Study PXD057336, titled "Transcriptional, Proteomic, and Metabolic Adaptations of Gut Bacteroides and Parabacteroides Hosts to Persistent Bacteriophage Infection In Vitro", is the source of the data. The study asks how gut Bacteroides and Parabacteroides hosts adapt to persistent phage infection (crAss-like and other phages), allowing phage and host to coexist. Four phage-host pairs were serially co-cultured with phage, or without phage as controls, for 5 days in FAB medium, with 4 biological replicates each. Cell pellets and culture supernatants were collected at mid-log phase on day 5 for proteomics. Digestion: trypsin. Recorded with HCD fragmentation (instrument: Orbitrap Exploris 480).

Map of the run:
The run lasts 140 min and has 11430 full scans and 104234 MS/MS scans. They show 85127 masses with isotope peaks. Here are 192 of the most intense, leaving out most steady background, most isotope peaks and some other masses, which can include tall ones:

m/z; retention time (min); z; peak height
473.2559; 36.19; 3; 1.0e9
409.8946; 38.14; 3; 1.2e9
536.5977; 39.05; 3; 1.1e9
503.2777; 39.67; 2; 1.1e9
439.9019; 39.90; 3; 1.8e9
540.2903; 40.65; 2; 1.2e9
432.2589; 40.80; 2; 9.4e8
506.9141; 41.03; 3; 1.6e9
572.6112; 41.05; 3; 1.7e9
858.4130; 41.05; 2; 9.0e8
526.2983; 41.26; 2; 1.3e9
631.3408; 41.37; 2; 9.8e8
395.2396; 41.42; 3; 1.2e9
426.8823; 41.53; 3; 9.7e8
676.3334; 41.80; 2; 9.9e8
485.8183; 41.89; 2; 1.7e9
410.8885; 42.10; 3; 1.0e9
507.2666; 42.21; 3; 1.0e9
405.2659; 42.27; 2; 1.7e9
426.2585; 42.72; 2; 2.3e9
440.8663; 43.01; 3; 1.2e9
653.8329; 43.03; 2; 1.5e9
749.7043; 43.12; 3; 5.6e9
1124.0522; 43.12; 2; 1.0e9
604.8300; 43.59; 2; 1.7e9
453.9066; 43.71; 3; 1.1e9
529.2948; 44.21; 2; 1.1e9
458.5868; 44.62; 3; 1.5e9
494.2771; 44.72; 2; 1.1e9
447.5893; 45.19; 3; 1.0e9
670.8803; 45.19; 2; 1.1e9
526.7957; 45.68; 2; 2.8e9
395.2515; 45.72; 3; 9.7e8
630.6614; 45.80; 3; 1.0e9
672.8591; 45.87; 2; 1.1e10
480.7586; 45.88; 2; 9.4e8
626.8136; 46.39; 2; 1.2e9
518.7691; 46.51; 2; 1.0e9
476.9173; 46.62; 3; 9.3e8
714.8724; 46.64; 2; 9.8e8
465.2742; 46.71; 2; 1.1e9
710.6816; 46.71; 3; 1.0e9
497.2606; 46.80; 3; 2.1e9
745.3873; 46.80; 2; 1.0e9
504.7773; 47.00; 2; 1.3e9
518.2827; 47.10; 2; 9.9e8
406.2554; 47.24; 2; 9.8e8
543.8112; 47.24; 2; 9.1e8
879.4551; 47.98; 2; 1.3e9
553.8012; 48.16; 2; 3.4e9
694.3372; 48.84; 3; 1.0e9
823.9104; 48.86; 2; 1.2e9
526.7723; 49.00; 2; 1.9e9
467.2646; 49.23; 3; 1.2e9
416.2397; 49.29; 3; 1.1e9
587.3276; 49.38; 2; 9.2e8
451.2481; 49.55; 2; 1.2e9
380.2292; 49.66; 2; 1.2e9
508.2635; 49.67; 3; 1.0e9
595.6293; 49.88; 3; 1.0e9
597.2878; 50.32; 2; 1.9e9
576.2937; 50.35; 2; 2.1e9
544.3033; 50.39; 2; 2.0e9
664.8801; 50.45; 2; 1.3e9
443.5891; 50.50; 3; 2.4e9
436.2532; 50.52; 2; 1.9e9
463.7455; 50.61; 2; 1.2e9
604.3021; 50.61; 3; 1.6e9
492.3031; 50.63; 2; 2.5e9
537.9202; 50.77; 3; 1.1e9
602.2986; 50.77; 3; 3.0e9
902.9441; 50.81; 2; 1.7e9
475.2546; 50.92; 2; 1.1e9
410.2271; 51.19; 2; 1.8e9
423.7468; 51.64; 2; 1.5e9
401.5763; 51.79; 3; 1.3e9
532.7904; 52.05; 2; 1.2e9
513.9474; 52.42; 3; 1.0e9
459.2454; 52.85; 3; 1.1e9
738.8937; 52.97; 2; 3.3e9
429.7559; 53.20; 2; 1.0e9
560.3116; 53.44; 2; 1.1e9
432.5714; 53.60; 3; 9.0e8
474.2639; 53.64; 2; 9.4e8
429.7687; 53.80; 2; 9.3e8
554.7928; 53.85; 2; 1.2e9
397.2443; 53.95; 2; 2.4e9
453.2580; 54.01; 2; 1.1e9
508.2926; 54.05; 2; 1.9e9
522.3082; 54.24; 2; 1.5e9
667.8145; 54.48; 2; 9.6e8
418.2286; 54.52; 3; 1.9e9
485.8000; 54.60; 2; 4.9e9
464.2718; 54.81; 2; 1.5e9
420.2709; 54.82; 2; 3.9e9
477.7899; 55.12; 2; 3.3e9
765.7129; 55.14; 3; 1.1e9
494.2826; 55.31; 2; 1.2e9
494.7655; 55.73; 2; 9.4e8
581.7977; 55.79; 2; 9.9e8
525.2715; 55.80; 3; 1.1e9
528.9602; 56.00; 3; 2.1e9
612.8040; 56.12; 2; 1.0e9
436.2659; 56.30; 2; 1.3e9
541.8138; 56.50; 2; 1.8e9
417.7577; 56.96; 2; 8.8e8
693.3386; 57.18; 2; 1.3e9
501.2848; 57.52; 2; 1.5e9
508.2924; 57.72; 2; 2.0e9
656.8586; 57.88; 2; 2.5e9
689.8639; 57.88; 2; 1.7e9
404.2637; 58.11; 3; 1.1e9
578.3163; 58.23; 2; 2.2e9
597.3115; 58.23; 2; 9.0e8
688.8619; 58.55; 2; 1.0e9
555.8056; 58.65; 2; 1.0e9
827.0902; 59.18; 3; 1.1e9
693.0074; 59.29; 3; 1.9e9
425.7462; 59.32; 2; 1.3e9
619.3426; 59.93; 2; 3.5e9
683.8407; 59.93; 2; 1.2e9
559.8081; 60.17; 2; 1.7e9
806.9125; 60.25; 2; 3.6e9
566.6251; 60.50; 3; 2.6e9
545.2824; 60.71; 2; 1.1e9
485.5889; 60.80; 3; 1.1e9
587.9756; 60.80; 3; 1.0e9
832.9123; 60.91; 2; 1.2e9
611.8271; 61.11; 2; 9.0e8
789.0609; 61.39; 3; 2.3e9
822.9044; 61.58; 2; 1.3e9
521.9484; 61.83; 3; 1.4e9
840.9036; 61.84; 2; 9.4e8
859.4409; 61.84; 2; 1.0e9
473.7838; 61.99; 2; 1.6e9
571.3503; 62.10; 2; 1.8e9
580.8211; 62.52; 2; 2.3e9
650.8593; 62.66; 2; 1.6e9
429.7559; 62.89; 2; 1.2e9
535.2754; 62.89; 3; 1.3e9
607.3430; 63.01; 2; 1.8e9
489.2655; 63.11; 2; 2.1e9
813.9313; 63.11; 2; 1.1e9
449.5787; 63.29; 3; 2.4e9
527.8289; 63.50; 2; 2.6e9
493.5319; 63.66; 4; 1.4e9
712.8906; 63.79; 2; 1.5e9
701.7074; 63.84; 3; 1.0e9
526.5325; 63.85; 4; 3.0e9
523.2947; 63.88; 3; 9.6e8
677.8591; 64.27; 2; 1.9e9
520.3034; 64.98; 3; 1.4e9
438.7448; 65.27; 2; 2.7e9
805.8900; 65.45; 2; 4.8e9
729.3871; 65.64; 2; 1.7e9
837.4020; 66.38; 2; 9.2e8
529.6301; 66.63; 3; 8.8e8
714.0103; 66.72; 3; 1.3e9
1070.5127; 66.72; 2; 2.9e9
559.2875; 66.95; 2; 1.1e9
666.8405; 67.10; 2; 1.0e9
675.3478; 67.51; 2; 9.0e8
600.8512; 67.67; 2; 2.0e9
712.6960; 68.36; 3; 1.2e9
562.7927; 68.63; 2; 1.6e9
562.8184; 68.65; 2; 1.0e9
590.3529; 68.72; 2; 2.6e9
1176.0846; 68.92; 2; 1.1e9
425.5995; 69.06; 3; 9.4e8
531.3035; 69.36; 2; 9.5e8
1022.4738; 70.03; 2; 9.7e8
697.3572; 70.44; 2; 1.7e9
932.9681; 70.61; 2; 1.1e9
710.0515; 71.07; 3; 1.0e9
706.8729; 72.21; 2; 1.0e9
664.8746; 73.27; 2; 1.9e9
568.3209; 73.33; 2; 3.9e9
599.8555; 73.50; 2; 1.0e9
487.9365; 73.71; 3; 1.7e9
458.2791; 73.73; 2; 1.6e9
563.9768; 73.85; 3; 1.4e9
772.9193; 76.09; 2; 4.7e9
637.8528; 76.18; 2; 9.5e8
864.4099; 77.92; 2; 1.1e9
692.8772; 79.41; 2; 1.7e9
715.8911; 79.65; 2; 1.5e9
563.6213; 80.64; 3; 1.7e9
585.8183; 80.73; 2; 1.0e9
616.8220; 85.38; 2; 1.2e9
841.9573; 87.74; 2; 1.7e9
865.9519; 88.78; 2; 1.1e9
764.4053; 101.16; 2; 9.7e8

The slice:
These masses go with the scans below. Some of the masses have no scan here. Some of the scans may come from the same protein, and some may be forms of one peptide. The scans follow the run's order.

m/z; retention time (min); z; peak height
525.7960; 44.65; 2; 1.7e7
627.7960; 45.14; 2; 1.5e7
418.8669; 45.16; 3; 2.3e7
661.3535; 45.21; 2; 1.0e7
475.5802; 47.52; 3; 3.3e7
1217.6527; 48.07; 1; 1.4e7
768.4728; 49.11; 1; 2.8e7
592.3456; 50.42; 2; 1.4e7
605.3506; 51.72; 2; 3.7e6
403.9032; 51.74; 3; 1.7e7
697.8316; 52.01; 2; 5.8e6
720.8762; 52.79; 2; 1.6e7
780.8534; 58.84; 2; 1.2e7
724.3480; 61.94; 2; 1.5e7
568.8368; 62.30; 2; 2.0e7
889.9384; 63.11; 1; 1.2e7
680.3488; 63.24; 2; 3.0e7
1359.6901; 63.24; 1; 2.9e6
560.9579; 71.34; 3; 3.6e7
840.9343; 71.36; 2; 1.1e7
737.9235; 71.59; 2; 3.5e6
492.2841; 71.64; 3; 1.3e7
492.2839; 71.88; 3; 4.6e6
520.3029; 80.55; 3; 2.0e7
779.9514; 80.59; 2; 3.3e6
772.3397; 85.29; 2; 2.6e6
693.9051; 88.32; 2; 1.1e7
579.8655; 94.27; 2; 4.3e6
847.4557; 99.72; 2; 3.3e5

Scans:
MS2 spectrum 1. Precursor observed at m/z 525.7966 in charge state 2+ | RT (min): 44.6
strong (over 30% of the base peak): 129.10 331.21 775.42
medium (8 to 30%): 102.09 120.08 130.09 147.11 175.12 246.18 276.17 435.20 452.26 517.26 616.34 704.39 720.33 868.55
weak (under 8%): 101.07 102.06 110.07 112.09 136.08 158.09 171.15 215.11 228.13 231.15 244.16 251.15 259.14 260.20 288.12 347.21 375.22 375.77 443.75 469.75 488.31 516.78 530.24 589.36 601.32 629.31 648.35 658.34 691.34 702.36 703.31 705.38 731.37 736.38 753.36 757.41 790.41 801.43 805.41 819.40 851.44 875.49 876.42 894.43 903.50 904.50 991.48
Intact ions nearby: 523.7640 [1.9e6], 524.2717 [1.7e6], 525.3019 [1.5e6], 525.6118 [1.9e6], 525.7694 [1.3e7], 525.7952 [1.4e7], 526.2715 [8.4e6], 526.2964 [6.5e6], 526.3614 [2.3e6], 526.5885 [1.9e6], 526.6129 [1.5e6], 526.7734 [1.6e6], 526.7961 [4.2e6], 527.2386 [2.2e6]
Interpretation: FKADTLEVK - 99%
From: UvrABC system protein A (DWW10_13065, A0A412Y6J8, Bacteroides intestinalis)
Matched peaks: immonium E at 102.06, immonium F at 120.08, y1-H2O+ at 129.10, y1-NH3+ at 130.09, y1+ at 147.11, y2+ at 246.18, b2-NH3+ at 259.14, b2+ at 276.17, int. ADT at 288.12, b3+ at 347.21, y3+ at 375.22, y8-NH3++ at 443.75, y8++ at 452.26, y4+ at 488.31, y5+ at 589.36, y6+ at 704.39, y7-H2O+ at 757.41, y7+ at 775.42, b7+ at 805.41, y8+ at 903.50
Likely interfering peptide: RYDLGDVGR [z=2] - y1+ at 175.12, y3+ at 331.21, b3+ at 435.20, y6+ at 616.34, b6+ at 720.33, y7+ at 731.37, b7+ at 819.40, b8+ at 876.42, y8+ at 894.43

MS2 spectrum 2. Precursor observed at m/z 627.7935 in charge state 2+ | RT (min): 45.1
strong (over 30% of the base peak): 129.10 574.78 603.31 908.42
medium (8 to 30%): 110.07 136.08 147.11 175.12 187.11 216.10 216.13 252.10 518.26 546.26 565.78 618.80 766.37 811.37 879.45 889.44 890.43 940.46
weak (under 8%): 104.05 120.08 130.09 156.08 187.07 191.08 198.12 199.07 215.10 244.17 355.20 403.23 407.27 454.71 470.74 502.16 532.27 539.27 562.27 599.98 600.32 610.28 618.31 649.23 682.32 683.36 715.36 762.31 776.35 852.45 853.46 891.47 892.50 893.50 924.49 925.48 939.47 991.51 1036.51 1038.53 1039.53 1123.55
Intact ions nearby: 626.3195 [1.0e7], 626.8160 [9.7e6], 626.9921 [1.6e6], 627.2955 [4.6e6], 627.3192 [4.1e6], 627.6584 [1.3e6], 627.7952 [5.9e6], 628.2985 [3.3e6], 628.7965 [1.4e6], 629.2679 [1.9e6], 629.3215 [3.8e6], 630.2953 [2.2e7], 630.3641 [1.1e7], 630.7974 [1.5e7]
Interpretation: MSKPEC(cam)DFIK - 99%
From: UvrABC system protein A (DWW10_13065, A0A412Y6J8, Bacteroides intestinalis)
Matched peaks: immonium M at 104.05, immonium F at 120.08, y1-H2O+ at 129.10, y1-NH3+ at 130.09, y1+ at 147.11, a2+ at 191.08, int. KPE at 355.20, y7++ at 454.71, int. PEC(cam)D at 502.16, y9++ at 562.27, int. PEC(cam)DF at 649.23, y5+ at 682.32, int. PEC(cam)DFI at 762.31, y6+ at 811.37, y7+ at 908.42, y8+ at 1036.51, y9+ at 1123.55

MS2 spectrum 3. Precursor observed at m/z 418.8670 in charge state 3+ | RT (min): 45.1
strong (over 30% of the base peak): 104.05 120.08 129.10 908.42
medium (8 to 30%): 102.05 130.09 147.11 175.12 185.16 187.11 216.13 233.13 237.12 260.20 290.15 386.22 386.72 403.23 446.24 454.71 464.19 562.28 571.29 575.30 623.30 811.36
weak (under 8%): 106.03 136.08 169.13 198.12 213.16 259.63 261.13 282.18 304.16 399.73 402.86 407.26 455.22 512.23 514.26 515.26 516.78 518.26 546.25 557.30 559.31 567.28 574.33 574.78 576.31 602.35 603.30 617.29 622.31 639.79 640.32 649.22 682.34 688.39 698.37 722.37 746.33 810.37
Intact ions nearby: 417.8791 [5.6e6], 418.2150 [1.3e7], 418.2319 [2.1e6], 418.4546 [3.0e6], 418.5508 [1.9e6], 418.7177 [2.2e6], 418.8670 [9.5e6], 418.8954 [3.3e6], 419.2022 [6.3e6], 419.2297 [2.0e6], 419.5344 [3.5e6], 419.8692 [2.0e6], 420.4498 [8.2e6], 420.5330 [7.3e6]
The same neutral mass as scan 2, at another charge and at about the same time. Shared peaks include scan 2's y1+, y6+, y7+, y7++ and y9++.
Interpretation: MSKPEC(cam)DFIK - 99%
From: UvrABC system protein A (DWW10_13065, A0A412Y6J8, Bacteroides intestinalis)
Matched peaks: immonium E at 102.05, immonium M at 104.05, immonium F at 120.08, y1-H2O+ at 129.10, y1-NH3+ at 130.09, y1+ at 147.11, y2+ at 260.20, y3+ at 407.26, y7++ at 454.71, y9++ at 562.28, int. PEC(cam)DF at 649.22, y6+ at 811.36, y7+ at 908.42

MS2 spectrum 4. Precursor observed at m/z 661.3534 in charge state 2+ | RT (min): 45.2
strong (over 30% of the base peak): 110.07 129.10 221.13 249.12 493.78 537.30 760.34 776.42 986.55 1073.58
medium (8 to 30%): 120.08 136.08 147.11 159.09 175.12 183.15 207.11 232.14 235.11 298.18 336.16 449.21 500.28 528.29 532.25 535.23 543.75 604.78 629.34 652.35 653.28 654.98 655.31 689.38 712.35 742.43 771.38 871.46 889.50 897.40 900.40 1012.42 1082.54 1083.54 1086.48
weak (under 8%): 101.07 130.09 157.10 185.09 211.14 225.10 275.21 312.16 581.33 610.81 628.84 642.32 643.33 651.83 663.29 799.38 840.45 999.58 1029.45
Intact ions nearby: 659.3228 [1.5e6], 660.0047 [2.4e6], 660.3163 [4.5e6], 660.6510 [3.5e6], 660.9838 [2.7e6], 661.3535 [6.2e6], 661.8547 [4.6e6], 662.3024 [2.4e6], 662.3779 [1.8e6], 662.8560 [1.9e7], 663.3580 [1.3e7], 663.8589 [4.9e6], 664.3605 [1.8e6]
Interpretation: TFSPISGEEVKK - 99%
From: UvrABC system protein A (DWW10_13065, A0A412Y6J8, Bacteroides intestinalis)
Matched peaks: immonium F at 120.08, y1-H2O+ at 129.10, y1-NH3+ at 130.09, y1+ at 147.11, int. SP-CO at 157.10, int. PI-CO at 183.15, int. SP at 185.09, int. FS-CO at 207.11, int. PI at 211.14, a2+ at 221.13, int. FS at 235.11, b2+ at 249.12, y2+ at 275.21, int. SPI at 298.18, b3+ at 336.16, y9++ at 493.78, y10++ at 537.30, parent-H2O++ at 652.35, y6+ at 689.38, y7+ at 776.42, y8+ at 889.50, y9+ at 986.55, y10+ at 1073.58
Likely interfering peptide: NRGVVMNPVDHPMGGGEGR [z=3] - y1+ at 175.12, y2+ at 232.14, y6+ at 532.25, y7+ at 663.29, y8+ at 760.34, y9+ at 897.40, y10+ at 1012.42, b10+ at 1082.54

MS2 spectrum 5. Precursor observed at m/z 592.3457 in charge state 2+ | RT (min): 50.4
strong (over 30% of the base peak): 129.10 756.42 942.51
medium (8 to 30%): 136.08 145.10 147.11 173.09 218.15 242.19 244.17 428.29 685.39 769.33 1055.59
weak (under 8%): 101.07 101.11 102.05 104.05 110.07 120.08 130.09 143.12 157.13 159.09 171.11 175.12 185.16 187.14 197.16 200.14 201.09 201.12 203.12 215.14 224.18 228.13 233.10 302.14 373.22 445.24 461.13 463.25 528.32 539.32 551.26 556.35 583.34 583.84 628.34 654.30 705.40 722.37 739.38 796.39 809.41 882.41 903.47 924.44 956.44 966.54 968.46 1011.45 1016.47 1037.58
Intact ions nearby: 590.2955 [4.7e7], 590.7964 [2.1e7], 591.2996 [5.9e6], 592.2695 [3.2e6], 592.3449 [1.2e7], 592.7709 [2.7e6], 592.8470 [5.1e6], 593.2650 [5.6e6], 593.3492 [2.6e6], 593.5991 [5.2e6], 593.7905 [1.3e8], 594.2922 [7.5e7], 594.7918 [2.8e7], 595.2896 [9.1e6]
Interpretation: KLWAEQPLAK - 99%
From: UvrABC system protein A (DWW10_13065, A0A412Y6J8, Bacteroides intestinalis)
Matched peaks: immonium Q at 101.07, a1+ at 101.11, immonium E at 102.05, y1-H2O+ at 129.10, y1-NH3+ at 130.09, y1+ at 147.11, immonium W at 159.09, int. AE-CO at 173.09, y2-H2O+ at 200.14, int. AE at 201.09, y2-NH3+ at 201.12, y2+ at 218.15, b2-H2O+ at 224.18, b2+ at 242.19, y4+ at 428.29, y5-NH3+ at 539.32, y5+ at 556.35, parent-H2O++ at 583.34, parent-NH3++ at 583.84, b5+ at 628.34, y6+ at 685.39, b6-NH3+ at 739.38, y8+ at 942.51, b8+ at 966.54, b9+ at 1037.58, y9+ at 1055.59

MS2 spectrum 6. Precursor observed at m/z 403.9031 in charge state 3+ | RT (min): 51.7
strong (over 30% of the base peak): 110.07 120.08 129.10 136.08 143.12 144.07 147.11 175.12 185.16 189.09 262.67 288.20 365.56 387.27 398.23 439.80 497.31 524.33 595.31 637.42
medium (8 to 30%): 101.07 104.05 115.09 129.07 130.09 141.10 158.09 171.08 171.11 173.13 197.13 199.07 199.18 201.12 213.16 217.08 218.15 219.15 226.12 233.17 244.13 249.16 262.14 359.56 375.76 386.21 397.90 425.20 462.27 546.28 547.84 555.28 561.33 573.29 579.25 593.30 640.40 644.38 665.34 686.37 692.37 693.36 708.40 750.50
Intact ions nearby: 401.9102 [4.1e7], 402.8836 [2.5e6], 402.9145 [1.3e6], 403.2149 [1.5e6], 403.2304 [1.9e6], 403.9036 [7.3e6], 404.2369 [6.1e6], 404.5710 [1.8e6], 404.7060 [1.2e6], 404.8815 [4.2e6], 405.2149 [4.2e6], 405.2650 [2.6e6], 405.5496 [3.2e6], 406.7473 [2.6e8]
Interpretation: DTDKLIHVLR - 99%
From: UvrABC system protein A (DWW10_13065, A0A412Y6J8, Bacteroides intestinalis)
Matched peaks: immonium H at 110.07, y1-NH3+ at 158.09, y1+ at 175.12, int. VL-CO at 185.16, a2+ at 189.09, b2-H2O+ at 199.07, int. VL at 213.16, b2+ at 217.08, int. DK at 244.13, y4++ at 262.67, y2+ at 288.20, y9+++ at 365.56, y6++ at 375.76, y3+ at 387.27, parent-H2O+++ at 397.90, parent-NH3+++ at 398.23, y7++ at 439.80, y8++ at 497.31, y4+ at 524.33, y9++ at 547.84, b5-H2O+ at 555.28, b5+ at 573.29, y5+ at 637.42, b6+ at 686.37, y6+ at 750.50

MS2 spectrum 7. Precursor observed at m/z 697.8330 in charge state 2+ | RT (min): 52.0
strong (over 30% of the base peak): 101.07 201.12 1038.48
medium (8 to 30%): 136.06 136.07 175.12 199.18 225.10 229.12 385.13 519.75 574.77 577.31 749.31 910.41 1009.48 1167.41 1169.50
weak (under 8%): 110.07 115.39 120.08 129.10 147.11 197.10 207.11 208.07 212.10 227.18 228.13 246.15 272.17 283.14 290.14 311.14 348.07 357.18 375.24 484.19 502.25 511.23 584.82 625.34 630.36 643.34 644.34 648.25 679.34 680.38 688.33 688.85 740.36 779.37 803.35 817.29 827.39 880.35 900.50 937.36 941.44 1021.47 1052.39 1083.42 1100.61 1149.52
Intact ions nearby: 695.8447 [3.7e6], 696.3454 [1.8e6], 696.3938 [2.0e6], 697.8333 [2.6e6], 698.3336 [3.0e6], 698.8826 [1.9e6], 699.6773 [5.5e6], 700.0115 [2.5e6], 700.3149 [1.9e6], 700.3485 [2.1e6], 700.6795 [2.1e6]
Interpretation: DLQPNSDSYTVR - 99%
From: UvrABC system protein A (DWW10_13065, A0A412Y6J8, Bacteroides intestinalis)
Matched peaks: immonium Q at 101.07, immonium Y at 136.07, y1+ at 175.12, a2+ at 201.12, int. PN at 212.10, b2+ at 229.12, b3+ at 357.18, y3+ at 375.24, y9-NH3++ at 511.23, y9++ at 519.75, y10-H2O++ at 574.77, y6+ at 740.36, y7+ at 827.39, y8+ at 941.44, y9-NH3+ at 1021.47, y9+ at 1038.48, y10-NH3+ at 1149.52

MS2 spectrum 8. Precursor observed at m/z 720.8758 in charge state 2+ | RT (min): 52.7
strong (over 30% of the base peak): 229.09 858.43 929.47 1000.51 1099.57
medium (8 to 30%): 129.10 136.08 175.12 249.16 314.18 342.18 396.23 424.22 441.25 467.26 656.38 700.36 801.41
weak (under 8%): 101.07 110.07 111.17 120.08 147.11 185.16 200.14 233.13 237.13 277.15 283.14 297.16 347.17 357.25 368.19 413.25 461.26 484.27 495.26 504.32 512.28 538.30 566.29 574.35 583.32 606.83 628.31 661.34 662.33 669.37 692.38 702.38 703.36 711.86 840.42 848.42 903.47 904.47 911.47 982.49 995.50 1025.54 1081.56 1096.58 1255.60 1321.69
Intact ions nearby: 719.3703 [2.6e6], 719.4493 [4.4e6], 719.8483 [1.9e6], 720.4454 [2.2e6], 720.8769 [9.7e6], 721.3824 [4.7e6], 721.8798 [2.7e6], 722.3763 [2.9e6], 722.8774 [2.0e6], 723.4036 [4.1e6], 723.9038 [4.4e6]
Interpretation: GGNLVAAGTPEEVAR - 99%
From: UvrABC system protein A (DWW10_13065, A0A412Y6J8, Bacteroides intestinalis)
Matched peaks: y1+ at 175.12, b3+ at 229.09, a4+ at 314.18, b4+ at 342.18, a5+ at 413.25, b5-NH3+ at 424.22, b5+ at 441.25, b6-NH3+ at 495.26, b6+ at 512.28, b7-NH3+ at 566.29, b7+ at 583.32, y12++ at 606.83, y6+ at 700.36, y7+ at 801.41, y8-H2O+ at 840.42, y8+ at 858.43, y9-H2O+ at 911.47, y9+ at 929.47, y10-H2O+ at 982.49, y10+ at 1000.51, y11-H2O+ at 1081.56, y11+ at 1099.57
Likely interfering peptide: IYGYDNNPQANEIATHNVK [z=3] - y1+ at 147.11, b2+ at 277.15, y6+ at 669.37, y9+ at 1025.54, y10+ at 1096.58, y12+ at 1321.69

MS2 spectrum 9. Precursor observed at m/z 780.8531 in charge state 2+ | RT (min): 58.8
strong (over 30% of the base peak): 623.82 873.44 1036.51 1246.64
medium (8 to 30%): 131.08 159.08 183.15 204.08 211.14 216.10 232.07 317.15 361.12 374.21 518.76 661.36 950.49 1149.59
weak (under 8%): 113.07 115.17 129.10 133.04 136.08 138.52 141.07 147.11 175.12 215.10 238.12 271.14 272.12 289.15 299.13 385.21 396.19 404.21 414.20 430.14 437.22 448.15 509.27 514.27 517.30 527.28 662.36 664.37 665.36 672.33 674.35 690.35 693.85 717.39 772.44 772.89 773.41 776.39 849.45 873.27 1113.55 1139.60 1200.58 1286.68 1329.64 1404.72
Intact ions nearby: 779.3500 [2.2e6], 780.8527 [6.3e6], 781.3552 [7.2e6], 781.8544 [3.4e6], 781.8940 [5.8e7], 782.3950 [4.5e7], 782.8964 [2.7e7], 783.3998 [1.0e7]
Interpretation: C(cam)AESYTGQFLQEK - 90%
From: UvrABC system protein A (DWW10_13065, A0A412Y6J8, Bacteroides intestinalis)
Matched peaks: y1-H2O+ at 129.10, a1+ at 133.04, immonium Y at 136.08, y1+ at 147.11, a2+ at 204.08, b2+ at 232.07, b3+ at 361.12, y3+ at 404.21, b4-H2O+ at 430.14, b4+ at 448.15, y4+ at 517.30, y5+ at 664.37, y7+ at 849.45, y8+ at 950.49, y9+ at 1113.55, y10+ at 1200.58, y11+ at 1329.64

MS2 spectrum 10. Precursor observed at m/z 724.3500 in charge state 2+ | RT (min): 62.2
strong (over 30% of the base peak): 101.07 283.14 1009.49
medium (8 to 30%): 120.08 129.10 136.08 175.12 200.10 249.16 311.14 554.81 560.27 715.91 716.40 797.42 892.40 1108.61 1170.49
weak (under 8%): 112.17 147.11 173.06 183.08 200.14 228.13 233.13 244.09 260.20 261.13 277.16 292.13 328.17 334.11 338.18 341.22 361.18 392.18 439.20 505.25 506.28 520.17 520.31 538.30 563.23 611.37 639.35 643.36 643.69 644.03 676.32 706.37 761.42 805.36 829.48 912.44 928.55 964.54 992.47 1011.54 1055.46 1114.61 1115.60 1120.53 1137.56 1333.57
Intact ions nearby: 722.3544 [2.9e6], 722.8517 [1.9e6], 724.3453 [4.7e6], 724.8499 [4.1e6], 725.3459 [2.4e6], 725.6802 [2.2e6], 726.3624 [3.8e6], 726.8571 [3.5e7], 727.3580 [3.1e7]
Interpretation: FYQPDGTTSLYR - 99%
From: UvrABC system protein A (DWW10_13065, A0A412Y6J8, Bacteroides intestinalis)
Matched peaks: immonium Q at 101.07, immonium F at 120.08, immonium Y at 136.08, int. DG at 173.06, y1+ at 175.12, a2+ at 283.14, int. YQ at 292.13, b2+ at 311.14, y2+ at 338.18, b3+ at 439.20, y9++ at 505.25, y4+ at 538.30, y10-H2O++ at 560.27, y5+ at 639.35, y7+ at 797.42, y8+ at 912.44, y9-NH3+ at 992.47, y9+ at 1009.49, y10-NH3+ at 1120.53, y10+ at 1137.56
Likely interfering peptide: IYDYSELSDADR [z=2] - b2+ at 277.16, y3+ at 361.18, b3+ at 392.18, y6+ at 676.32, y8+ at 892.40, y9+ at 1055.46, y10+ at 1170.49

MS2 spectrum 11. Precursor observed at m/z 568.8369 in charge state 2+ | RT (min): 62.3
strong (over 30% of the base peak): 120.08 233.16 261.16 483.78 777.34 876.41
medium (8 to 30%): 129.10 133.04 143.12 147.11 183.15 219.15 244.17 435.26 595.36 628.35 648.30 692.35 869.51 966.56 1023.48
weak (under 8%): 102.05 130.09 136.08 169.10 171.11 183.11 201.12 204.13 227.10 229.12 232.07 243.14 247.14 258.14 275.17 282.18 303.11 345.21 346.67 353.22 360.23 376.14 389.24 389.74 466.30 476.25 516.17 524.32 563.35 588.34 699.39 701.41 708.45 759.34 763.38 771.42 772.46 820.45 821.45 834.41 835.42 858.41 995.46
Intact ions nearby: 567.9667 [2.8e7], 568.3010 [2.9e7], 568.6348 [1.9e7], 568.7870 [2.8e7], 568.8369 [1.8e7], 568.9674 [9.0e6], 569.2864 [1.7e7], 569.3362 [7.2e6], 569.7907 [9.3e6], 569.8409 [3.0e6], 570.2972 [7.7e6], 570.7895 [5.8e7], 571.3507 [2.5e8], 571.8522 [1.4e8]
Interpretation: GIPPAIAIEQK - 99%
From: UvrABC system protein A (DWW10_13065, A0A412Y6J8, Bacteroides intestinalis)
Matched peaks: immonium E at 102.05, y1-H2O+ at 129.10, y1-NH3+ at 130.09, a2+ at 143.12, y1+ at 147.11, b2+ at 171.11, y2-NH3+ at 258.14, y2+ at 275.17, int. PAI at 282.18, int. PAIA at 353.22, y8++ at 435.26, int. PAIAI at 466.30, y9++ at 483.78, int. PPAIAI at 563.35, y5+ at 588.34, y7+ at 772.46, y8+ at 869.51, y9+ at 966.56
Likely interfering peptide: LFVEGDMTPK [z=2] - y2+ at 244.17, b2+ at 261.16, y3+ at 345.21, b3+ at 360.23, y4+ at 476.25, y6+ at 648.30, y7+ at 777.34, y8+ at 876.41, y9+ at 1023.48

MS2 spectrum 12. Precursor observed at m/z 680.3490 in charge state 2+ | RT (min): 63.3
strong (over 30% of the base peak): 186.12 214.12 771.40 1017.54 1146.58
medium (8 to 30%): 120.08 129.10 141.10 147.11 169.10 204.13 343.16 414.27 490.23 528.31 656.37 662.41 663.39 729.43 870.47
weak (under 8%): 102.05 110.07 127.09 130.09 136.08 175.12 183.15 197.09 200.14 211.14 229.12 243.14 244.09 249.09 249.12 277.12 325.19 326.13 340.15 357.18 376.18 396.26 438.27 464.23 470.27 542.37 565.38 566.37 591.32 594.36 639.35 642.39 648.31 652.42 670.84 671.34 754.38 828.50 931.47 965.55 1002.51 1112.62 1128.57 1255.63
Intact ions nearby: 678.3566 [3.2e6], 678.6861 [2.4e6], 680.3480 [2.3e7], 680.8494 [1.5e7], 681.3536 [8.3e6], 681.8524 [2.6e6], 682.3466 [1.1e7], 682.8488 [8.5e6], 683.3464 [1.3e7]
Interpretation: NVEFVDQNPIGK - 99%
From: UvrABC system protein A (DWW10_13065, A0A412Y6J8, Bacteroides intestinalis)
Matched peaks: immonium E at 102.05, immonium F at 120.08, y1-H2O+ at 129.10, y1-NH3+ at 130.09, y1+ at 147.11, int. PI-CO at 183.15, a2+ at 186.12, b2-NH3+ at 197.09, y2+ at 204.13, int. PI at 211.14, b2+ at 214.12, int. VE at 229.12, int. DQ at 244.09, int. EF-CO at 249.12, int. EF at 277.12, int. NPI at 325.19, b3-NH3+ at 326.13, b3+ at 343.16, int. VEF at 376.18, y4-H2O+ at 396.26, y4+ at 414.27, b4+ at 490.23, y5+ at 528.31, y6-NH3+ at 639.35, y6+ at 656.37, parent-H2O++ at 671.34, y7-NH3+ at 754.38, y7+ at 771.40, y8+ at 870.47, y9+ at 1017.54, y10-H2O+ at 1128.57, y10+ at 1146.58

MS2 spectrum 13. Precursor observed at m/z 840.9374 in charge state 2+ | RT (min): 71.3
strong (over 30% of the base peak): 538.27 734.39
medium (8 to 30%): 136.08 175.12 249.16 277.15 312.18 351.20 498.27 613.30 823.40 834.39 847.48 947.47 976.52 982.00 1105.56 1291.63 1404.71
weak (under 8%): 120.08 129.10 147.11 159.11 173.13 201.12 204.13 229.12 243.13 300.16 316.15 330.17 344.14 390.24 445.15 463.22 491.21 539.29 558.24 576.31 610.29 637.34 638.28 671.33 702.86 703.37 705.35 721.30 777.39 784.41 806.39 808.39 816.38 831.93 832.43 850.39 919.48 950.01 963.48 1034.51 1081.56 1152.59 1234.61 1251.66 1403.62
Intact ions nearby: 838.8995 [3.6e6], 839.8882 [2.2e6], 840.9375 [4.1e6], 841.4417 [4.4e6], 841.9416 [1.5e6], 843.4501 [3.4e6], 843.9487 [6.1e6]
Interpretation: YLLGEEEIPVPEHR - 99%
From: UvrABC system protein A (DWW10_13065, A0A412Y6J8, Bacteroides intestinalis)
Matched peaks: immonium Y at 136.08, y1+ at 175.12, int. EI at 243.13, a2+ at 249.16, b2+ at 277.15, int. LGE at 300.16, b3+ at 390.24, y4+ at 538.27, b5+ at 576.31, y5+ at 637.34, y12++ at 702.86, b6+ at 705.35, y6+ at 734.39, a7+ at 806.39, b7-H2O+ at 816.38, parent-H2O++ at 831.93, parent-H2O++ 13C at 832.43, b7+ at 834.39, y7+ at 847.48, a8+ at 919.48, b8+ at 947.47, y8+ at 976.52, y9+ at 1105.56, y10+ at 1234.61, y11+ at 1291.63, y12+ at 1404.71

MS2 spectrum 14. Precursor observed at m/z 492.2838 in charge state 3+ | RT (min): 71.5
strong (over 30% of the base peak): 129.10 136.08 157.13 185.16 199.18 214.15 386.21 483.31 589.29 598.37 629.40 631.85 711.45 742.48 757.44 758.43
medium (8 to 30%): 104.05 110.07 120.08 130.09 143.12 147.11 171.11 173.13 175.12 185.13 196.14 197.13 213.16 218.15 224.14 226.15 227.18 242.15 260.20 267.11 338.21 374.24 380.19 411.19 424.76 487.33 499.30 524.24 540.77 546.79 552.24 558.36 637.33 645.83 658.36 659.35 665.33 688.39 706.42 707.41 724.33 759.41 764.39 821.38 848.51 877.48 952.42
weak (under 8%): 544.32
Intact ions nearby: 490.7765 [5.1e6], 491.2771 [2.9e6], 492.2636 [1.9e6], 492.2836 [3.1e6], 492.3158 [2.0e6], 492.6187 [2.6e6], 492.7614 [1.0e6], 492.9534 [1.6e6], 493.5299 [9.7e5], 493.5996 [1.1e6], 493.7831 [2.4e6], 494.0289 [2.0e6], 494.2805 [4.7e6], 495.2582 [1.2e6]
Interpretation: VIGIDEHLVIPNR - 99%
From: UvrABC system protein A (DWW10_13065, A0A412Y6J8, Bacteroides intestinalis)
Matched peaks: immonium H at 110.07, y1+ at 175.12, a2+ at 185.16, b2+ at 213.16, int. EHL at 380.19, y3+ at 386.21, y7++ at 424.76, y4+ at 499.30, y9++ at 546.79, y5+ at 598.37, y11++ at 631.85, y12++ at 688.39, y6+ at 711.45, b7+ at 764.39, y7+ at 848.51, b8+ at 877.48
Likely interfering peptide: QILAALNIK [z=2] - y1+ at 147.11, b2+ at 242.15, y2+ at 260.20, y3+ at 374.24, y4+ at 487.33, y5+ at 558.36, y6+ at 629.40, y7+ at 742.48

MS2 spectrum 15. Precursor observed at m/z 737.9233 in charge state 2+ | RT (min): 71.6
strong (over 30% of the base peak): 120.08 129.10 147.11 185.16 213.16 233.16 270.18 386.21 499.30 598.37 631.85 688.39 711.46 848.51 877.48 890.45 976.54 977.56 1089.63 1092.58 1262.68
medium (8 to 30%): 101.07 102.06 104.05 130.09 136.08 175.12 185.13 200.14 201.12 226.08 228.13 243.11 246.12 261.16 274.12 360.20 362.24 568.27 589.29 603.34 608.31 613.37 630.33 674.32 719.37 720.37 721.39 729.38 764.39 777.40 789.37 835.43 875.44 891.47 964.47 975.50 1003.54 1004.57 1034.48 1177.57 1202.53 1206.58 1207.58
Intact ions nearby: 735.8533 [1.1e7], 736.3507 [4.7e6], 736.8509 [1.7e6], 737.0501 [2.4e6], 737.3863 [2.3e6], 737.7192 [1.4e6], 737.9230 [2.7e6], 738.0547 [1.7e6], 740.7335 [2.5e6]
Same neutral mass as scan 14, in a different charge state and at about the same time. Shared peaks include scan 14's y1+, y3+, y4+, y5+, y6+, y7+, y11++ and y12++.
Interpretation: VIGIDEHLVIPNR - 99%
From: UvrABC system protein A (DWW10_13065, A0A412Y6J8, Bacteroides intestinalis)
Matched peaks: immonium E at 102.06, y1+ at 175.12, a2+ at 185.16, b2+ at 213.16, b3+ at 270.18, y3+ at 386.21, y4+ at 499.30, y5+ at 598.37, y10++ at 603.34, y11++ at 631.85, y12++ at 688.39, y6+ at 711.46, b7+ at 764.39, y7+ at 848.51, b8+ at 877.48, b9+ at 976.54, y8+ at 977.56, b10+ at 1089.63, y9+ at 1092.58, y11+ at 1262.68
Likely interfering peptide: FLKEVC(cam)LLNQENIMDSKK [z=3] - y1+ at 147.11, b2+ at 261.16, y3+ at 362.24, y5+ at 608.31, y6+ at 721.39, b6+ at 777.40, y7+ at 835.43, y8+ at 964.47, y10+ at 1206.58

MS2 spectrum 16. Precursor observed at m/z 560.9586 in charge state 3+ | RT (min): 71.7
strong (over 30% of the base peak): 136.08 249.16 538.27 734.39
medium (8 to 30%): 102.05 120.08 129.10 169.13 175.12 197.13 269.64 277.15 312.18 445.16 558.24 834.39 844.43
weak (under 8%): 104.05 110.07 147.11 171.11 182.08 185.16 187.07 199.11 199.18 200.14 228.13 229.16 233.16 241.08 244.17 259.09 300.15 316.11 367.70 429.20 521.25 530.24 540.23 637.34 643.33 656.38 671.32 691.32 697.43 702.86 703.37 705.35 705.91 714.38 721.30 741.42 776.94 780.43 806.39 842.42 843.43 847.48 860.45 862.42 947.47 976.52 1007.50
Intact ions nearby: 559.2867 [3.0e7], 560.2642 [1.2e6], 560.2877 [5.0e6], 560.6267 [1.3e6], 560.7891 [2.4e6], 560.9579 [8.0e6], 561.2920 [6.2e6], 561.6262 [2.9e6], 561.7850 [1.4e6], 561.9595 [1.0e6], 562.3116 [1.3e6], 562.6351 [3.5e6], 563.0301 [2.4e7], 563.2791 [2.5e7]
The same neutral mass as scan 13, in a different charge state and at about the same time. The peaks in common include scan 13's b8+, y1+, y4+, y5+, y6+, y7+, y8+ and y12++.
Interpretation: YLLGEEEIPVPEHR - 99%
From: UvrABC system protein A (DWW10_13065, A0A412Y6J8, Bacteroides intestinalis)
Matched peaks: immonium E at 102.05, immonium H at 110.07, immonium Y at 136.08, int. PV-CO at 169.13, int. LG at 171.11, y1+ at 175.12, int. GE at 187.07, int. PV at 197.13, int. EE-H2O at 241.08, a2+ at 249.16, int. EE at 259.09, y4++ at 269.64, b2+ at 277.15, int. LGE at 300.15, y2+ at 312.18, int. GEE at 316.11, y6++ at 367.70, int. LGEE at 429.20, int. GEEE at 445.16, y4-NH3+ at 521.25, y4+ at 538.27, y5+ at 637.34, y12++ at 702.86, b6+ at 705.35, y6+ at 734.39, a7+ at 806.39, b7+ at 834.39, y7+ at 847.48, b8+ at 947.47, y8+ at 976.52

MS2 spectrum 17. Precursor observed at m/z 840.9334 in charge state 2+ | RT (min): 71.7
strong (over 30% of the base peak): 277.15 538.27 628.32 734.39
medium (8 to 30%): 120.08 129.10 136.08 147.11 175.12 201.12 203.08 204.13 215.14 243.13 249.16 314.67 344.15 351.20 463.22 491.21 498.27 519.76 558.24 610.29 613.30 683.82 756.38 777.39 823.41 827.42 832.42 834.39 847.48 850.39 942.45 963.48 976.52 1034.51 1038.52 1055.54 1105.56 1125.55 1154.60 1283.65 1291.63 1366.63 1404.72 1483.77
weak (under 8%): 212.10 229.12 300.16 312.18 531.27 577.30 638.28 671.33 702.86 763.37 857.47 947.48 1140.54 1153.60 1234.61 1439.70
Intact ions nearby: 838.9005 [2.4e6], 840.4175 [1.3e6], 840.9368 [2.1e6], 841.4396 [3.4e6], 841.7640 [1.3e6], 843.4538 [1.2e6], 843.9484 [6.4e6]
Same neutral mass as scan 16, in a different charge state and at about the same time. Shared peaks include scan 16's b8+, y1+, y2+, y4+, y6+, y7+, y8+ and y12++.
Interpretation: YLLGEEEIPVPEHR - 99%
From: UvrABC system protein A (DWW10_13065, A0A412Y6J8, Bacteroides intestinalis)
Matched peaks: immonium Y at 136.08, y1+ at 175.12, int. EI-CO at 215.14, int. EI at 243.13, a2+ at 249.16, b2+ at 277.15, y2+ at 312.18, y4+ at 538.27, y12++ at 702.86, y6+ at 734.39, parent-NH3++ at 832.42, b7+ at 834.39, y7+ at 847.48, b8+ at 947.48, y8+ at 976.52, y9+ at 1105.56, y10+ at 1234.61, y11+ at 1291.63, y12+ at 1404.72

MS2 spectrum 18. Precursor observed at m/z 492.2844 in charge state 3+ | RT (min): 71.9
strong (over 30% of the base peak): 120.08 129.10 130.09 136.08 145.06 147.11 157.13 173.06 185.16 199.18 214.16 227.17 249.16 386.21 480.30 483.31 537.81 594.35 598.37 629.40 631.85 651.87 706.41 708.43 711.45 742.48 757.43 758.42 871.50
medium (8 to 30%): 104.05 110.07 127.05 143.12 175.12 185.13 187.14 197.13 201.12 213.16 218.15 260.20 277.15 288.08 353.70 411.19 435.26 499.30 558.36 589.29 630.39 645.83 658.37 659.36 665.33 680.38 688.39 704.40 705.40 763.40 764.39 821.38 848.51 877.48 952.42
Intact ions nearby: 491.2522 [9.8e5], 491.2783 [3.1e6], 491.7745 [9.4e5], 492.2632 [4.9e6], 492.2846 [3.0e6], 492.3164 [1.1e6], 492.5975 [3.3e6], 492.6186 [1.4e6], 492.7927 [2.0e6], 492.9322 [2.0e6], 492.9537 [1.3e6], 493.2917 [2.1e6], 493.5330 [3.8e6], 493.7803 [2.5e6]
Same neutral mass as scan 15, in a different charge state and at about the same time. Recurring here: scan 15's y1+, y3+, y4+, y5+, y6+, y7+, y11++ and y12++.
Interpretation: VIGIDEHLVIPNR - 99%
From: UvrABC system protein A (DWW10_13065, A0A412Y6J8, Bacteroides intestinalis)
Matched peaks: immonium H at 110.07, y1+ at 175.12, a2+ at 185.16, b2+ at 213.16, y3+ at 386.21, y4+ at 499.30, y5+ at 598.37, y11++ at 631.85, y12++ at 688.39, y6+ at 711.45, b7+ at 764.39, y7+ at 848.51, b8+ at 877.48

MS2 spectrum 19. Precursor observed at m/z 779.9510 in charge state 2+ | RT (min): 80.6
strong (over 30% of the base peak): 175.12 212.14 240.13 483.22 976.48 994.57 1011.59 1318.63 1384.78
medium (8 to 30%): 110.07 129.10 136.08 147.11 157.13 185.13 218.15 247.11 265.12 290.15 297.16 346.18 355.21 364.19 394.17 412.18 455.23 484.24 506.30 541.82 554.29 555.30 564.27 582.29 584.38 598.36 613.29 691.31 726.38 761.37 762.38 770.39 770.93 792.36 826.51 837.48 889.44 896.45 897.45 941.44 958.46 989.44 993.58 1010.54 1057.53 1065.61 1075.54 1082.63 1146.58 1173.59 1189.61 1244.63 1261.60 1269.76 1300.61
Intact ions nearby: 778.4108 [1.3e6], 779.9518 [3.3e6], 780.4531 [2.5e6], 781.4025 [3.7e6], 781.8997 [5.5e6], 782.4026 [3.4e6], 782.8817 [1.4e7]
Interpretation: YTVLAPILLREDR - 99%
From: UvrABC system protein A (DWW10_13065, A0A412Y6J8, Bacteroides intestinalis)
Matched peaks: immonium Y at 136.08, y1+ at 175.12, b2-H2O+ at 247.11, b2+ at 265.12, y2+ at 290.15, b3-H2O+ at 346.18, b3+ at 364.19, y8++ at 506.30, y9++ at 541.82, y10++ at 598.36, y8-H2O+ at 993.58, y8-NH3+ at 994.57, y8+ at 1011.59, y9-NH3+ at 1065.61, y9+ at 1082.63, b11+ at 1269.76, b12+ at 1384.78

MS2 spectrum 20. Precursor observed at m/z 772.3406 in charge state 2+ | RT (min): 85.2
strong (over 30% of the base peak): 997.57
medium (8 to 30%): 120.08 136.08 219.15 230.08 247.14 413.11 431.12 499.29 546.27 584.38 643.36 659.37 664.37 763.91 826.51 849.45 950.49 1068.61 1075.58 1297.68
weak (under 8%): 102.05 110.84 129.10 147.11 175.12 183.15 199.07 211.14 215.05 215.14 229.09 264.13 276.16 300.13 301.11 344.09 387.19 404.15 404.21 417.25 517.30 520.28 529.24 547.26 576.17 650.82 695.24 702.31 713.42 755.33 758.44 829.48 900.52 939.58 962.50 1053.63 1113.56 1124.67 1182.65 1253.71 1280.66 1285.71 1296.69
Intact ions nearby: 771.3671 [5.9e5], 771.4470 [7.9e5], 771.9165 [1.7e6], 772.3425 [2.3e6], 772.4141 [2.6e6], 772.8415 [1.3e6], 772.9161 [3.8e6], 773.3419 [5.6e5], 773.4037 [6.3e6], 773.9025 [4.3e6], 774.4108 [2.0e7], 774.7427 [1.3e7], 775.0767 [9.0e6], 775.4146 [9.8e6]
Relative to scan 9, the neutral mass is about 17.03 Da lighter. The peaks in common include scan 9's y1+, y3+, y4+, y5+, y7+, y8+ and y9+. Moved by the same mass: that scan's b2+ to 215.05, b3+ to 344.09, b4+ to 431.12.
Interpretation: C(pyrocam)AESYTGQFLQEK - 75%; else something else - 25%
From: UvrABC system protein A (DWW10_13065, A0A412Y6J8, Bacteroides intestinalis), if the peptide is right
Matched peaks: immonium E at 102.05, immonium F at 120.08, y1-H2O+ at 129.10, immonium Y at 136.08, y1+ at 147.11, b2+ at 215.05, y2+ at 276.16, b3+ at 344.09, y3-NH3+ at 387.19, y3+ at 404.21, b4-H2O+ at 413.11, b4+ at 431.12, y4-H2O+ at 499.29, y4+ at 517.30, b5-H2O+ at 576.17, y5+ at 664.37, b6+ at 695.24, y7+ at 849.45, y8+ at 950.49, y9+ at 1113.56

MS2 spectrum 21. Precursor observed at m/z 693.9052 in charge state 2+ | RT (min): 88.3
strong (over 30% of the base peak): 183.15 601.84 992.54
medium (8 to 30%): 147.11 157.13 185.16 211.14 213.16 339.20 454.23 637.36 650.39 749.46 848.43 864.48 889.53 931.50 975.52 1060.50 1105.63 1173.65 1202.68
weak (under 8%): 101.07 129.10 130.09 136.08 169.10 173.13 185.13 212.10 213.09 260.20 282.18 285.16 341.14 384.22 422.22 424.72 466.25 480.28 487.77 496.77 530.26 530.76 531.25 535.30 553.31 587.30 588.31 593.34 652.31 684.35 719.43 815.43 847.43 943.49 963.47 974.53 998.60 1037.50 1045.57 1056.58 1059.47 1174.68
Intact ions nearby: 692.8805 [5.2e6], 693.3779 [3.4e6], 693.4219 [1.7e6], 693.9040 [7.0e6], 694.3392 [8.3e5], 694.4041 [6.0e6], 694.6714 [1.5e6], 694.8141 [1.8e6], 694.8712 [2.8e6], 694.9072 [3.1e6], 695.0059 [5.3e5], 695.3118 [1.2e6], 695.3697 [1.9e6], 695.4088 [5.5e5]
Interpretation: LAPLQDVGLGYIK - 99%
From: UvrABC system protein A (DWW10_13065, A0A412Y6J8, Bacteroides intestinalis)
Matched peaks: immonium Q at 101.07, y1-H2O+ at 129.10, y1-NH3+ at 130.09, immonium Y at 136.08, y1+ at 147.11, a2+ at 157.13, int. AP at 169.10, int. PL-CO at 183.15, b2+ at 185.13, int. PL at 211.14, y2+ at 260.20, b3+ at 282.18, int. PLQ at 339.20, int. PLQD at 454.23, y4+ at 480.28, y9-H2O++ at 487.77, y9++ at 496.77, y11++ at 601.84, y12++ at 637.36, y6+ at 650.39, y7+ at 749.46, y8+ at 864.48, y9-H2O+ at 974.53, y9-NH3+ at 975.52, y9+ at 992.54, y10+ at 1105.63, y11+ at 1202.68
Likely interfering peptide: VINGLGIAIISTSK [z=2] - b2+ at 213.16, b4+ at 384.22, y4+ at 422.22, y5+ at 535.30, y7+ at 719.43, y9+ at 889.53

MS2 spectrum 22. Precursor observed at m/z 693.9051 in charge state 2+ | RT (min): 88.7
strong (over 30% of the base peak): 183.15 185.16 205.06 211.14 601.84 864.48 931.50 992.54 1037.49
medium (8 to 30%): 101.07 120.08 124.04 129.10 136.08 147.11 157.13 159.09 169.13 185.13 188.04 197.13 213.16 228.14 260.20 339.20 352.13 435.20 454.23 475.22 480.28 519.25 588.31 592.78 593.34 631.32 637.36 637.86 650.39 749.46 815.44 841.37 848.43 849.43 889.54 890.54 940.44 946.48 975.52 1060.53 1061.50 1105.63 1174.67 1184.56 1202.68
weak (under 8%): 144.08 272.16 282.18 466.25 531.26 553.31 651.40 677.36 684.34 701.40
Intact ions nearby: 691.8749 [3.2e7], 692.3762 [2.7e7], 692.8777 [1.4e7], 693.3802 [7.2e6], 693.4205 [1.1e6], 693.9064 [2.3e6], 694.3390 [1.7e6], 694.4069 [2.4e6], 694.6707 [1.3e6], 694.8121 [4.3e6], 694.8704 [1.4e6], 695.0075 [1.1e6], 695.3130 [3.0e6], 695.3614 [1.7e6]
The same precursor as scan 21 and at about the same time. Recurring here: that scan's y6+, y7+, y8+, y9+, y10+, y11+, y11++ and y12++.
Interpretation: LAPLQDVGLGYIK - 99%
From: UvrABC system protein A (DWW10_13065, A0A412Y6J8, Bacteroides intestinalis)
Matched peaks: immonium Q at 101.07, y1-H2O+ at 129.10, immonium Y at 136.08, y1+ at 147.11, a2+ at 157.13, b2+ at 185.13, int. GLG at 228.14, y2+ at 260.20, b3+ at 282.18, int. PLQ at 339.20, int. PLQD at 454.23, y4+ at 480.28, y11++ at 601.84, y12++ at 637.36, y12++ 13C at 637.86, y6+ at 650.39, y7+ at 749.46, y8+ at 864.48, y9-NH3+ at 975.52, y9+ at 992.54, y10+ at 1105.63, y11+ at 1202.68
Likely interfering peptide: GM(ox)FPVFC(cam)VC(cam)AGK [z=2] - b2+ at 205.06, b3+ at 352.13, y4+ at 435.20, y7+ at 841.37, y8+ at 940.44, y9+ at 1037.49, y10+ at 1184.56

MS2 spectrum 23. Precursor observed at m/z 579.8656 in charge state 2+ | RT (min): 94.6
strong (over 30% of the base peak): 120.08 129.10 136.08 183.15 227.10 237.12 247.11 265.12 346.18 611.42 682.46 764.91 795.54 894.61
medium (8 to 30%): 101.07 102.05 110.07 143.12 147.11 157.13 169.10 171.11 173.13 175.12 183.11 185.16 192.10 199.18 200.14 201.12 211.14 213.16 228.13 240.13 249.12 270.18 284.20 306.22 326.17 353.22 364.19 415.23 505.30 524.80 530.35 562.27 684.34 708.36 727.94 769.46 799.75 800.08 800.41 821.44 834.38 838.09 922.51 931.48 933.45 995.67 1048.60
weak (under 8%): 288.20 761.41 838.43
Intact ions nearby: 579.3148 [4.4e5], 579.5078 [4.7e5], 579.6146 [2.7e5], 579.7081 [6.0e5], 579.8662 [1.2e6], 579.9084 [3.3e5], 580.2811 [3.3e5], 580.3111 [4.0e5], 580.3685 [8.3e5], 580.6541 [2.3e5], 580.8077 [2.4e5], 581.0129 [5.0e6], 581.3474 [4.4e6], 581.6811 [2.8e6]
Relative to scan 19, the neutral mass is about 400.17 Da lighter. Recurring here: scan 19's b2+, b3+ and y1+. Shifted by that mass, divided by the ion's charge: that scan's y8+ to 611.42 (y5+ here), y8++ to 306.22 (y5++ here), y9+ to 682.46 (y6+ here).
Interpretation: YTVLAPILLR - 99%
From: UvrABC system protein A (DWW10_13065, A0A412Y6J8, Bacteroides intestinalis)
Matched peaks: immonium Y at 136.08, int. AP at 169.10, int. TV-CO at 173.13, y1+ at 175.12, int. TV-H2O at 183.11, int. PI-CO at 183.15, int. VL-CO at 185.16, int. TV at 201.12, int. PI at 211.14, int. VL at 213.16, a2+ at 237.12, b2-H2O+ at 247.11, b2+ at 265.12, int. VLA at 284.20, y2+ at 288.20, y5++ at 306.22, b3-H2O+ at 346.18, b3+ at 364.19, y5+ at 611.42, y6+ at 682.46, y7+ at 795.54, y8+ at 894.61, y9+ at 995.67

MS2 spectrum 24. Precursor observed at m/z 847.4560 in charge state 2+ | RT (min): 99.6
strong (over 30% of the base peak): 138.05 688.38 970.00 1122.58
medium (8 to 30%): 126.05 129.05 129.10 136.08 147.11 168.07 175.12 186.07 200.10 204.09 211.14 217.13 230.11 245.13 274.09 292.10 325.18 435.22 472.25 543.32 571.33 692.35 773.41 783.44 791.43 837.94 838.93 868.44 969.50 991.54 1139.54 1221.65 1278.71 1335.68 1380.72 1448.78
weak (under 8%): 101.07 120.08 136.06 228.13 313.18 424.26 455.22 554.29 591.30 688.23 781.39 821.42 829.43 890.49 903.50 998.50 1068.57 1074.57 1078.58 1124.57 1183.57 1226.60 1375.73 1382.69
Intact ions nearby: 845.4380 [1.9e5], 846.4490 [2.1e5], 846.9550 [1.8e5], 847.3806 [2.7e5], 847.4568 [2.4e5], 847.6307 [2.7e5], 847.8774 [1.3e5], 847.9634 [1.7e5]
Interpretation: FPLNVMTVVTGVSGSGK picked at isotope +1 - 99%
From: UvrABC system protein A (DWW10_13065, A0A412Y6J8, Bacteroides intestinalis)
Matched peaks: immonium F at 120.08, y1-H2O+ at 129.10, y1+ at 147.11, a2+ at 217.13, b2+ at 245.13, int. PLN at 325.18, int. PLNV at 424.26, y5+ at 435.22, b4-NH3+ at 455.22, b4+ at 472.25, a5+ at 543.32, b5-NH3+ at 554.29, b5+ at 571.33, y7+ at 591.30, y8+ at 692.35, y16++ at 773.41, y9+ at 791.43, parent-H2O++ at 837.94, y10+ at 890.49, y11+ at 991.54, y12+ at 1122.58, y13+ at 1221.65, y14+ at 1335.68, y15+ at 1448.78

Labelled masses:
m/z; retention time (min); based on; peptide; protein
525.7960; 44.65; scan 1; FKADTLEVK; UvrABC system protein A (A0A412Y6J8)
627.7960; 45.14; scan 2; MSKPEC(cam)DFIK; UvrABC system protein A (A0A412Y6J8)
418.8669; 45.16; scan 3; MSKPEC(cam)DFIK; UvrABC system protein A (A0A412Y6J8)
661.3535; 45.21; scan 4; TFSPISGEEVKK; UvrABC system protein A (A0A412Y6J8)
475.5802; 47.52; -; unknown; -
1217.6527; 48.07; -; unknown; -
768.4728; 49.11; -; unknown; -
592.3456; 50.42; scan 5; KLWAEQPLAK; UvrABC system protein A (A0A412Y6J8)
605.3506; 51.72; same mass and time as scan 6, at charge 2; DTDKLIHVLR; UvrABC system protein A (A0A412Y6J8)
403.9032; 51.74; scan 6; DTDKLIHVLR; UvrABC system protein A (A0A412Y6J8)
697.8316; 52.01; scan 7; DLQPNSDSYTVR; UvrABC system protein A (A0A412Y6J8)
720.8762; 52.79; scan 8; GGNLVAAGTPEEVAR; UvrABC system protein A (A0A412Y6J8)
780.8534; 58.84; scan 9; C(cam)AESYTGQFLQEK; UvrABC system protein A (A0A412Y6J8)
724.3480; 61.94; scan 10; FYQPDGTTSLYR; UvrABC system protein A (A0A412Y6J8)
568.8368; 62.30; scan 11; GIPPAIAIEQK; UvrABC system protein A (A0A412Y6J8)
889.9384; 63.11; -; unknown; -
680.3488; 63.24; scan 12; NVEFVDQNPIGK; UvrABC system protein A (A0A412Y6J8)
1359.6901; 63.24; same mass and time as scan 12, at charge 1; NVEFVDQNPIGK; UvrABC system protein A (A0A412Y6J8)
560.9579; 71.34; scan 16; YLLGEEEIPVPEHR; UvrABC system protein A (A0A412Y6J8)
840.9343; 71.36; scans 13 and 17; YLLGEEEIPVPEHR; UvrABC system protein A (A0A412Y6J8)
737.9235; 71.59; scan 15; VIGIDEHLVIPNR; UvrABC system protein A (A0A412Y6J8)
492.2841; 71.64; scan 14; VIGIDEHLVIPNR; UvrABC system protein A (A0A412Y6J8)
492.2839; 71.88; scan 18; VIGIDEHLVIPNR; UvrABC system protein A (A0A412Y6J8)
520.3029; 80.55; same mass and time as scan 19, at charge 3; YTVLAPILLREDR; UvrABC system protein A (A0A412Y6J8)
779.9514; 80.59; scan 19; YTVLAPILLREDR; UvrABC system protein A (A0A412Y6J8)
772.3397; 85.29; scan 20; C(pyrocam)AESYTGQFLQEK (uncertain); UvrABC system protein A (A0A412Y6J8), if the peptide is right
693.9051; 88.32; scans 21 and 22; LAPLQDVGLGYIK; UvrABC system protein A (A0A412Y6J8)
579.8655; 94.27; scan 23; YTVLAPILLR; UvrABC system protein A (A0A412Y6J8)
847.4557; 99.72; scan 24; FPLNVMTVVTGVSGSGK picked at isotope +1; UvrABC system protein A (A0A412Y6J8)

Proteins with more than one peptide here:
- Scans 1, 2, 3, 4, 5, 6, 7, 8, 9, 10, 11, 12, 13, 14, 15, 16, 17, 18, 19, 21, 22, 23 and 24: 17 peptides of UvrABC system protein A (DWW10_13065, A0A412Y6J8, Bacteroides intestinalis). These scans cover residues 71-91, 121-132, 151-163, 238-249, 287-299, 505-514, 561-586, 610-626, 664-675, 693-702, 751-759, 792-804 and 894-921 of its 925 residues. Scan 20 may belong here too.